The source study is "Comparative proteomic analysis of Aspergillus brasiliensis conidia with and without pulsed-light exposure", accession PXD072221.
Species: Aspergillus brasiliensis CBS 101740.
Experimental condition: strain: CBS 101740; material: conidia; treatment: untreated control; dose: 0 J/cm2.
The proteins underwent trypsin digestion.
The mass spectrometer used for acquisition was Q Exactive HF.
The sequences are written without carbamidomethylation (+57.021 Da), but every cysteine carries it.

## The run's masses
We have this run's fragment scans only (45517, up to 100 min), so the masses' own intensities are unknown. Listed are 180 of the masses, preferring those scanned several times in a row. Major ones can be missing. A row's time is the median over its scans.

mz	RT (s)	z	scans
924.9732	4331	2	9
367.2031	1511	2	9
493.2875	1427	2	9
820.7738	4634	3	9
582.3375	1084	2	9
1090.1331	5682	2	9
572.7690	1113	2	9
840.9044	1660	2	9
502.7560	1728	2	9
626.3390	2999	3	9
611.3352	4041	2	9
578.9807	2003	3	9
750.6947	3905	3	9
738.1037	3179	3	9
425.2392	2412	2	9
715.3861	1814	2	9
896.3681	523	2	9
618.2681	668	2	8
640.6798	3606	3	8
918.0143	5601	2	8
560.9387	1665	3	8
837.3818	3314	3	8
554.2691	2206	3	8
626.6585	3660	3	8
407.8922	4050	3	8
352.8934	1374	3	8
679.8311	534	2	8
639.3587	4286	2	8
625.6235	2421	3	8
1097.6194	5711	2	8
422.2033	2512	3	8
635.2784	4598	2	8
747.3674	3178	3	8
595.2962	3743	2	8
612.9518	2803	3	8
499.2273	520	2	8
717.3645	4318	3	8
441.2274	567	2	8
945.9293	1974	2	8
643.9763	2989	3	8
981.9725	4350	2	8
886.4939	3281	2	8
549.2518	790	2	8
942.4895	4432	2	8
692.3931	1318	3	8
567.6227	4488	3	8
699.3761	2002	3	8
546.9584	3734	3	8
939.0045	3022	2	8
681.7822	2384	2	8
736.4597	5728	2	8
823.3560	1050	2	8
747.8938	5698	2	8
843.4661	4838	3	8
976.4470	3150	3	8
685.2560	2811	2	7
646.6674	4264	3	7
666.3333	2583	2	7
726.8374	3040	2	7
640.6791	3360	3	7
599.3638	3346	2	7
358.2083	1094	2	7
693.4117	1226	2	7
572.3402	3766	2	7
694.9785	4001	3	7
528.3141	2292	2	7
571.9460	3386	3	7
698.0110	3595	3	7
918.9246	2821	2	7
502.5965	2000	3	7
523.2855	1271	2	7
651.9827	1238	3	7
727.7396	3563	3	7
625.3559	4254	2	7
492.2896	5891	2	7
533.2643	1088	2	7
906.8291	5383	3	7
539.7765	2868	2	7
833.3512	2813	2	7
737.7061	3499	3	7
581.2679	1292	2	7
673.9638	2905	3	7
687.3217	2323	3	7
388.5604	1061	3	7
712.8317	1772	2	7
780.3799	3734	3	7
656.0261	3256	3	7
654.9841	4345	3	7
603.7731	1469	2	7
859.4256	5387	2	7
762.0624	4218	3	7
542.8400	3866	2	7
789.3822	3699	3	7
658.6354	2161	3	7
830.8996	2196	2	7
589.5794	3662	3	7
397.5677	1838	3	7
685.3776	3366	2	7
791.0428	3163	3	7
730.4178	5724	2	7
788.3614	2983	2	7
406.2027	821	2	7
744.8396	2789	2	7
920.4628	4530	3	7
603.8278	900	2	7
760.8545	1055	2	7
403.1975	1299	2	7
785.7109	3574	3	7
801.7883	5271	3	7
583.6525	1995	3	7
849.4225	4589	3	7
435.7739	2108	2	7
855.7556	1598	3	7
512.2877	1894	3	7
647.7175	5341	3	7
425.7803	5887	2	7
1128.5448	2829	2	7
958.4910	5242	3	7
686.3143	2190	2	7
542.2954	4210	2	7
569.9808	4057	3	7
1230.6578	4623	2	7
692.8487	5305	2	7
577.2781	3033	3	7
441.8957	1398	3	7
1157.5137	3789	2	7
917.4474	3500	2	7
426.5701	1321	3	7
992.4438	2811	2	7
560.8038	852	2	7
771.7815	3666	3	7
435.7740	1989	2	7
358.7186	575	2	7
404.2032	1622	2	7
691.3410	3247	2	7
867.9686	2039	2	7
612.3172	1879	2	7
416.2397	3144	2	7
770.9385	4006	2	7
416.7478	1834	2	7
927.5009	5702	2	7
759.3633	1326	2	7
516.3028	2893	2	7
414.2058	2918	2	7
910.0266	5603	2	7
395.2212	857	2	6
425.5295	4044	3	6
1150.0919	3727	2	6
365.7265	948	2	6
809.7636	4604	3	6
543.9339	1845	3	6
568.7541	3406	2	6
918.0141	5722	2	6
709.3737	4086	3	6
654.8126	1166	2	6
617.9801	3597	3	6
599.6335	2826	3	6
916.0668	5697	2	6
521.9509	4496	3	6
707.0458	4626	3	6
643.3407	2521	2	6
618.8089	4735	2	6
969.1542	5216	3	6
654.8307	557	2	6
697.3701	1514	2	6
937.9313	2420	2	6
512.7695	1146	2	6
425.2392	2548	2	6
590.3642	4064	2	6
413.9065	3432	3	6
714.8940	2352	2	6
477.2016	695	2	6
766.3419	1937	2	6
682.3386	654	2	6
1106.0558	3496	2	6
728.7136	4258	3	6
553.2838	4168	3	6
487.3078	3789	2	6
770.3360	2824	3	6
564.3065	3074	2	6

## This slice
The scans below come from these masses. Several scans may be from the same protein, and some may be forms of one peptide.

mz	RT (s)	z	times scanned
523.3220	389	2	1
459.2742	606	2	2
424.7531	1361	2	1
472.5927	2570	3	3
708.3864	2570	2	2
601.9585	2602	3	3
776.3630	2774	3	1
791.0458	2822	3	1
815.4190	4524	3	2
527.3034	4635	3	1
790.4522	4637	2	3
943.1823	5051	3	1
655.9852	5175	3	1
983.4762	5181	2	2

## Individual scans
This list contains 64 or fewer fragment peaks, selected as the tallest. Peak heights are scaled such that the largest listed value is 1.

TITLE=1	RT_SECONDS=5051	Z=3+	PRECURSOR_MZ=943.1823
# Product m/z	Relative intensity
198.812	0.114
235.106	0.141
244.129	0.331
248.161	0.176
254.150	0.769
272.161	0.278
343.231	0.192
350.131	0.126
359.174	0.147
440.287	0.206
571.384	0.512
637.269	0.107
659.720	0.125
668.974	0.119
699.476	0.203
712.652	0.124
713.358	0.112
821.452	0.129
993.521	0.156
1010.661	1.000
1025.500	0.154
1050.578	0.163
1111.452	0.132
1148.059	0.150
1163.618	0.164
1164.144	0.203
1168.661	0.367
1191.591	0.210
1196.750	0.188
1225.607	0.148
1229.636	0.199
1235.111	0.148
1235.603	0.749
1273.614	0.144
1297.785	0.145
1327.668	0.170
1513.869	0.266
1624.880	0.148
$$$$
Plausible peptides:
1. GTIVMNLLSDAAQSETWPTLKPLITK	90%
Source protein: Ketol-acid reductoisomerase, mitochondrial (ASPBRDRAFT_45871, A0A1L9UCW8)
Fragment annotation: 1010.661 [y9], 254.150 [b3-H2O], 571.384 [y5], 272.161 [b3], 1513.869 [y13], 440.287 [int. PTLK], 699.476 [y6], 343.231 [y3-H2O], 1196.750 [y10], 248.161 [y2], 1163.618 [y21²⁺], 993.521 [y18²⁺], 1624.880 [y14-NH3], 359.174 [int. MNL], 1297.785 [y11], 821.452 [y14²⁺]

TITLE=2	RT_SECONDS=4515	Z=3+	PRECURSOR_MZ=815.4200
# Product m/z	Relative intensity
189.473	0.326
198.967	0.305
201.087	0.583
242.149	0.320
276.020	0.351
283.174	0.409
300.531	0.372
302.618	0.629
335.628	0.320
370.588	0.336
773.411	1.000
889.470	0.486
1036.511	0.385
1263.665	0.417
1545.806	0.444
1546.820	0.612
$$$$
Plausible peptides:
1. EAIQDGWVPGKNLFDVTEAVQK	60%
Source protein: Ketol-acid reductoisomerase, mitochondrial (ASPBRDRAFT_45871, A0A1L9UCW8), if the peptide is right
Fragment annotation: 773.411 [y14²⁺], 1546.820 [y14+i], 201.087 [b2], 889.470 [y8], 1545.806 [y14], 1263.665 [y11], 283.174 [int. PGK], 1036.511 [y9], 242.149 [int. IQ]

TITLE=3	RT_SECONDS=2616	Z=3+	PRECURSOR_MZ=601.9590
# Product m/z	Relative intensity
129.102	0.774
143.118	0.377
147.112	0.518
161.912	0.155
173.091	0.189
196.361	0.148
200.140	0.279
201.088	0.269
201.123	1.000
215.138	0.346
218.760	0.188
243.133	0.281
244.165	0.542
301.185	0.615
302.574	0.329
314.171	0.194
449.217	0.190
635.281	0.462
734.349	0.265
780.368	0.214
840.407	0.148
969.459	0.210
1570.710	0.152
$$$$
Plausible peptides:
1. LEAKDGPEEVVDAMGNK picked at isotope +2	99%
Source protein: ABC transporter domain-containing protein (ASPBRDRAFT_29354, A0A1L9UKX1)
Fragment annotation: 129.102 [y1-H2O], 147.112 [y1], 635.281 [y6], 215.138 [a2], 243.133 [b2], 734.349 [y7], 780.368 [y15²⁺], 969.459 [b9], 314.171 [b3], 449.217 [y4], 840.407 [b8]

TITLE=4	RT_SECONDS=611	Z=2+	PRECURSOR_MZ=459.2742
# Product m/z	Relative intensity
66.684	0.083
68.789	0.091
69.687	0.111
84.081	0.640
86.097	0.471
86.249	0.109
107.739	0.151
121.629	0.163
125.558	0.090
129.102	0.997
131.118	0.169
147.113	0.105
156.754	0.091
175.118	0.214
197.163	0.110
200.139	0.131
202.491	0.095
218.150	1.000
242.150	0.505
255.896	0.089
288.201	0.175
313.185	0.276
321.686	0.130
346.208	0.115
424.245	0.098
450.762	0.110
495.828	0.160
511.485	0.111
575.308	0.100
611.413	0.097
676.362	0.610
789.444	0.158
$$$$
Plausible peptides:
1. KLTSAELR	99%
Source protein: ABC transporter domain-containing protein (ASPBRDRAFT_29354, A0A1L9UKX1)
Fragment annotation: 84.081 [immonium K-NH3], 676.362 [y6], 242.150 [b5-H2O²⁺], 86.097 [immonium L/I], 175.118 [y1], 288.201 [y2], 789.444 [y7], 450.762 [p-NH3²⁺], 575.308 [y5]

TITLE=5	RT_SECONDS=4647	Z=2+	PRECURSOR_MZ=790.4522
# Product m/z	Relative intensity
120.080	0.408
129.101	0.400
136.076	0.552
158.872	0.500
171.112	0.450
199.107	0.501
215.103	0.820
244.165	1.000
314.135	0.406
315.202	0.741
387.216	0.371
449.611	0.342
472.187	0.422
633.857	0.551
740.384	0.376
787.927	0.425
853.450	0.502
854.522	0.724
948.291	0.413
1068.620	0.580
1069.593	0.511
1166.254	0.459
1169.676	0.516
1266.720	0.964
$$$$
Plausible peptides:
1. VDVPTDVDVILVAPK	99%
Source protein: Ketol-acid reductoisomerase, mitochondrial (ASPBRDRAFT_45871, A0A1L9UCW8)
Fragment annotation: 244.165 [y2], 1266.720 [y12], 215.103 [b2], 315.202 [y3], 854.522 [y8], 1068.620 [y10], 633.857 [y12²⁺], 1169.676 [y11], 199.107 [int. PT], 171.112 [int. VA], 314.135 [int. PTD], 129.101 [y1-H2O]

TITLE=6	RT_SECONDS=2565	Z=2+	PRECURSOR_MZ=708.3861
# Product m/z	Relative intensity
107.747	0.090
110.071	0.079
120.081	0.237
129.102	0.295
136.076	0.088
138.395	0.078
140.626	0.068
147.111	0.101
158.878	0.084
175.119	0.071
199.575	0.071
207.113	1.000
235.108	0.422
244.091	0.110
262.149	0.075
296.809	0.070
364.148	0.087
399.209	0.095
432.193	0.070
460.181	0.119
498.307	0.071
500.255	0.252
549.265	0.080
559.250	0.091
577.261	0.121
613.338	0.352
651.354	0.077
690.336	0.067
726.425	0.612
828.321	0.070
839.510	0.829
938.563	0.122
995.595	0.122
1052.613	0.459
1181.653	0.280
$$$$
Plausible peptides:
1. SFEGGVIIITHSR	99%
Source protein: ABC transporter domain-containing protein (ASPBRDRAFT_29354, A0A1L9UKX1)
Fragment annotation: 207.113 [a2], 839.510 [y7], 726.425 [y6], 1052.613 [y10], 235.108 [b2], 613.338 [y5], 1181.653 [y11], 500.255 [y4], 120.081 [immonium F], 938.563 [y8], 995.595 [y9], 577.261 [b6], 460.181 [b5-H2O], 244.091 [int. EGG], 399.209 [y3], 559.250 [b6-H2O], 364.148 [b3], 549.265 [a6], 110.071 [immonium H], 262.149 [y2], 498.307 [y9²⁺], 175.119 [y1], 690.336 [b7]

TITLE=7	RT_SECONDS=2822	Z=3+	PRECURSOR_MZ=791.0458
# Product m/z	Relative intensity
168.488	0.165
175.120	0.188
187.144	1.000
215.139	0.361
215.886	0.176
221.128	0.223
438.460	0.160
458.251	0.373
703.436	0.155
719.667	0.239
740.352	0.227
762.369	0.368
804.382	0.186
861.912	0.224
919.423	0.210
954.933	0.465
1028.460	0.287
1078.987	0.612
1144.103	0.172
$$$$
Plausible peptides:
1. TITFADDKETVYEREDWPR	99%
Source protein: Ketol-acid reductoisomerase, mitochondrial (ASPBRDRAFT_45871, A0A1L9UCW8)
Fragment annotation: 187.144 [a2], 1078.987 [y17²⁺], 954.933 [y15²⁺], 458.251 [y3], 215.139 [b2], 1028.460 [y16²⁺], 719.667 [y17³⁺], 740.352 [y11²⁺], 861.912 [y13²⁺], 919.423 [y14²⁺], 175.120 [y1], 804.382 [y12²⁺]

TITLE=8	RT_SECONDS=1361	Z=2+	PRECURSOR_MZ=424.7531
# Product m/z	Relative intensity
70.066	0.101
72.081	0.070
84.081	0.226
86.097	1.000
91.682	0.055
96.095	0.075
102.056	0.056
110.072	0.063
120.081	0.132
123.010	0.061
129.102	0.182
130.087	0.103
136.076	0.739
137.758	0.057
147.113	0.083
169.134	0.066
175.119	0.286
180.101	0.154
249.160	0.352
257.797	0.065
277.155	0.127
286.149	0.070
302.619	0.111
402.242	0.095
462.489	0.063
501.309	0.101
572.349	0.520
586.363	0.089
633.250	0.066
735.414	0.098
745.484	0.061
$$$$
Plausible peptides:
1. IYAVVQR	99%
Source protein: Gfo/Idh/MocA-like oxidoreductase N-terminal domain-containing protein (ASPBRDRAFT_57958, A0A1L9UAE0)
Fragment annotation: 86.097 [immonium L/I], 136.076 [immonium Y], 572.349 [y5], 249.160 [a2], 175.119 [y1], 277.155 [b2], 501.309 [y4], 735.414 [y6], 402.242 [y3], 72.081 [immonium V], 286.149 [y2-NH3]

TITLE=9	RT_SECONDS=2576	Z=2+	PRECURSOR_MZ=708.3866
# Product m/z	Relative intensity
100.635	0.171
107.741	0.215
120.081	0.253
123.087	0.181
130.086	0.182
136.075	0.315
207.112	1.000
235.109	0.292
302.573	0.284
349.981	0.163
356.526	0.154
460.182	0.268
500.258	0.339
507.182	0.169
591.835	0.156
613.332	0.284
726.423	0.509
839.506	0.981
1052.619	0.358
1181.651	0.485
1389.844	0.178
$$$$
Same precursor as scan 6 and at about the same time. The peaks in common include scan 6's b2, y4, y5, y6, y7, y10 and y11.
Plausible peptides:
1. SFEGGVIIITHSR	99%
Source protein: ABC transporter domain-containing protein (ASPBRDRAFT_29354, A0A1L9UKX1)
Fragment annotation: 207.112 [a2], 839.506 [y7], 726.423 [y6], 1181.651 [y11], 1052.619 [y10], 500.258 [y4], 235.109 [b2], 613.332 [y5], 460.182 [b5-H2O], 120.081 [immonium F]

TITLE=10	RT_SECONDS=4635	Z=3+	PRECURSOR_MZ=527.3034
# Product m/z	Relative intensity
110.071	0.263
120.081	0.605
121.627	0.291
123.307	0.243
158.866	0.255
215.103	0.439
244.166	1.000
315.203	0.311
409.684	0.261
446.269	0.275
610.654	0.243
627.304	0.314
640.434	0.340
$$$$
The same neutral mass as scan 5, in a different charge state and at about the same time. Recurring here: scan 5's b2, y2 and y3.
Plausible peptides:
1. VDVPTDVDVILVAPK	90%
Source protein: Ketol-acid reductoisomerase, mitochondrial (ASPBRDRAFT_45871, A0A1L9UCW8)
Fragment annotation: 244.166 [y2], 215.103 [b2], 640.434 [y6], 627.304 [b6], 315.203 [y3]

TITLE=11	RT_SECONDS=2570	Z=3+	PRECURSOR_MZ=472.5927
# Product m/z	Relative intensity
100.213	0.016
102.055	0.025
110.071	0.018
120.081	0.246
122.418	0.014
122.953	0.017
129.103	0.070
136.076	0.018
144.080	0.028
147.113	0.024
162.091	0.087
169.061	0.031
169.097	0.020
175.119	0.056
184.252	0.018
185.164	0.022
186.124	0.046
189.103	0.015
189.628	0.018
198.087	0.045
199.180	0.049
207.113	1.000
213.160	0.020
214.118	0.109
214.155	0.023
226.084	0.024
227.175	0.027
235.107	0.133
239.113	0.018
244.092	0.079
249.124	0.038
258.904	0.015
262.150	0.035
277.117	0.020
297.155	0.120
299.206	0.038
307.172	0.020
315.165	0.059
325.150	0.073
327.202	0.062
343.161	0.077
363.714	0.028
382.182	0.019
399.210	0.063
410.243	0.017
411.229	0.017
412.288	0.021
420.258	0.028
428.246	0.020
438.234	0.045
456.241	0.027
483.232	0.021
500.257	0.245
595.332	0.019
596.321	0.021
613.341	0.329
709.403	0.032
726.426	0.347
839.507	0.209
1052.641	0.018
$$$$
The same neutral mass as scan 6, at another charge and at about the same time. The peaks in common include scan 6's b2, y1, y2, y3, y4, y5, y6 and y7.
Plausible peptides:
1. SFEGGVIIITHSR	99%
Source protein: ABC transporter domain-containing protein (ASPBRDRAFT_29354, A0A1L9UKX1)
Fragment annotation: 207.113 [a2], 726.426 [y6], 613.341 [y5], 120.081 [immonium F], 500.257 [y4], 839.507 [y7], 235.107 [b2], 214.118 [int. GGV], 244.092 [int. EGG], 343.161 [int. EGGV], 399.210 [y3], 327.202 [int. GGVI], 175.119 [y1], 199.180 [int. II-CO], 249.124 [int. FE-CO], 262.150 [y2], 709.403 [y6-NH3], 420.258 [y7²⁺], 363.714 [y6²⁺], 227.175 [int. II], 102.055 [immonium E], 226.084 [int. EGG-H2O], 185.164 [int. VI-CO], 483.232 [y4-NH3], 277.117 [int. FE], 213.160 [int. VI], 307.172 [y5²⁺], 382.182 [y3-NH3], 595.332 [y5-H2O], 110.071 [immonium H], 239.113 [int. TH]

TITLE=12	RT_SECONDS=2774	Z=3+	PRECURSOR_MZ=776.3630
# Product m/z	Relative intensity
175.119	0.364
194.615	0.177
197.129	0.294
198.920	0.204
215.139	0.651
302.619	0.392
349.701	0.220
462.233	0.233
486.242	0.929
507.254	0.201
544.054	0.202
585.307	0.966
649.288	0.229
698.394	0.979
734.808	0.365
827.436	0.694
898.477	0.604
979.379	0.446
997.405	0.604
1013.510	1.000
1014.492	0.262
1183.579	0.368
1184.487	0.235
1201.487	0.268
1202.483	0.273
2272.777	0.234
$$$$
Plausible peptides:
1. EIEAHCEQFGLDAELVSHSR	90%
Source protein: ABC transporter domain-containing protein (ASPBRDRAFT_29354, A0A1L9UKX1)
Fragment annotation: 1013.510 [y9], 698.394 [y6], 585.307 [y5], 486.242 [y4], 827.436 [y7], 215.139 [a2], 898.477 [y8], 997.405 [b8], 175.119 [y1], 1202.483 [b10+i], 1201.487 [b10], 349.701 [y6²⁺], 507.254 [y9²⁺]

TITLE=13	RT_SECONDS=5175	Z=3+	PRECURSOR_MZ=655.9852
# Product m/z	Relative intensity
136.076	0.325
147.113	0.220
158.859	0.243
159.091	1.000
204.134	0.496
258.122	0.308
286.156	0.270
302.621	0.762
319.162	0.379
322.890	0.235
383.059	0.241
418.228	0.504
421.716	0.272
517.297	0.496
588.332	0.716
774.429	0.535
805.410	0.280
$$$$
Plausible peptides:
1. EFTENLTEEVWAVVDGK	90%
Source protein: ABC transporter domain-containing protein (ASPBRDRAFT_29354, A0A1L9UKX1)
Fragment annotation: 159.091 [immonium W], 588.332 [y6], 418.228 [y4], 517.297 [y5], 204.134 [y2], 319.162 [y3], 258.122 [int. WA], 286.156 [y6-NH3²⁺], 147.113 [y1]

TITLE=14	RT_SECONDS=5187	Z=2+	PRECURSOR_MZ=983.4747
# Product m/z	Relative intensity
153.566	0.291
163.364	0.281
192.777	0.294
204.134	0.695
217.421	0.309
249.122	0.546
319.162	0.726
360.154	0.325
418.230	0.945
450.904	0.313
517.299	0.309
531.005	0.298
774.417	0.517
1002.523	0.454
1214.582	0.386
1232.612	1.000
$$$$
Same neutral mass as scan 13, in a different charge state and at about the same time. Recurring here: that scan's y2, y3, y4 and y5.
Plausible peptides:
1. EFTENLTEEVWAVVDGK	90%
Source protein: ABC transporter domain-containing protein (ASPBRDRAFT_29354, A0A1L9UKX1)
Fragment annotation: 1232.612 [y11], 418.230 [y4], 319.162 [y3], 204.134 [y2], 249.122 [a2], 774.417 [y7], 1002.523 [y9], 360.154 [b3-H2O], 517.299 [y5]

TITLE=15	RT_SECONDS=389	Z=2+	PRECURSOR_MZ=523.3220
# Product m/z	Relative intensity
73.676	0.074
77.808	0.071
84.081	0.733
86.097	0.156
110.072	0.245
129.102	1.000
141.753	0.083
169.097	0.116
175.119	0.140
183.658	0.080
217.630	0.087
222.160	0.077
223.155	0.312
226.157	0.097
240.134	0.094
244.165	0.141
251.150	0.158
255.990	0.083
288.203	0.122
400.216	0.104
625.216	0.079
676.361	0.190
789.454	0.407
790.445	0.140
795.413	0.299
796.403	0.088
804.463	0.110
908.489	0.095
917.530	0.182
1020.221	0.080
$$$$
Against scan 4, the neutral mass is about 128.10 Da heavier. Shared peaks include that scan's y1, y2, y6 and y7.
Plausible peptides:
1. KKLTSAELR	99%
Source protein: ABC transporter domain-containing protein (ASPBRDRAFT_29354, A0A1L9UKX1)
Fragment annotation: 84.081 [immonium K-NH3], 789.454 [y7], 676.361 [y6], 917.530 [y8], 86.097 [immonium L/I], 175.119 [y1], 288.203 [y2], 400.216 [y3-NH3]

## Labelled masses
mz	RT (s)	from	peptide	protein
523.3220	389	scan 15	KKLTSAELR	ABC transporter domain-containing protein (A0A1L9UKX1)
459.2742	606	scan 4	KLTSAELR	ABC transporter domain-containing protein (A0A1L9UKX1)
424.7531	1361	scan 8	IYAVVQR	Gfo/Idh/MocA-like oxidoreductase N-terminal domain-containing protein (A0A1L9UAE0)
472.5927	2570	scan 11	SFEGGVIIITHSR	ABC transporter domain-containing protein (A0A1L9UKX1)
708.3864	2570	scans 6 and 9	SFEGGVIIITHSR	ABC transporter domain-containing protein (A0A1L9UKX1)
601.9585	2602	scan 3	LEAKDGPEEVVDAMGNK picked at isotope +2	ABC transporter domain-containing protein (A0A1L9UKX1)
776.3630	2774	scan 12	EIEAHCEQFGLDAELVSHSR	ABC transporter domain-containing protein (A0A1L9UKX1)
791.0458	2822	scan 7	TITFADDKETVYEREDWPR	Ketol-acid reductoisomerase, mitochondrial (A0A1L9UCW8)
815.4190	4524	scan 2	EAIQDGWVPGKNLFDVTEAVQK (uncertain)	Ketol-acid reductoisomerase, mitochondrial (A0A1L9UCW8), if the peptide is right
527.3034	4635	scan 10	VDVPTDVDVILVAPK	Ketol-acid reductoisomerase, mitochondrial (A0A1L9UCW8)
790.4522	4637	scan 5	VDVPTDVDVILVAPK	Ketol-acid reductoisomerase, mitochondrial (A0A1L9UCW8)
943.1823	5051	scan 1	GTIVMNLLSDAAQSETWPTLKPLITK	Ketol-acid reductoisomerase, mitochondrial (A0A1L9UCW8)
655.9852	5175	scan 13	EFTENLTEEVWAVVDGK	ABC transporter domain-containing protein (A0A1L9UKX1)
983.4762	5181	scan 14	EFTENLTEEVWAVVDGK	ABC transporter domain-containing protein (A0A1L9UKX1)

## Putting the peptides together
- Scans 1, 5, 7 and 10: 3 peptides of Ketol-acid reductoisomerase, mitochondrial (ASPBRDRAFT_45871, A0A1L9UCW8). These scans cover residues 55-73, 143-168 and 188-202 of its 401 residues. Scan 2 may belong here too.
- Scans 3, 4, 6, 9, 11, 12, 13, 14 and 15: 6 peptides of ABC transporter domain-containing protein (ASPBRDRAFT_29354, A0A1L9UKX1). These scans cover residues 897-916, 964-993, 1011-1027 and 1034-1042 of its 1064 residues.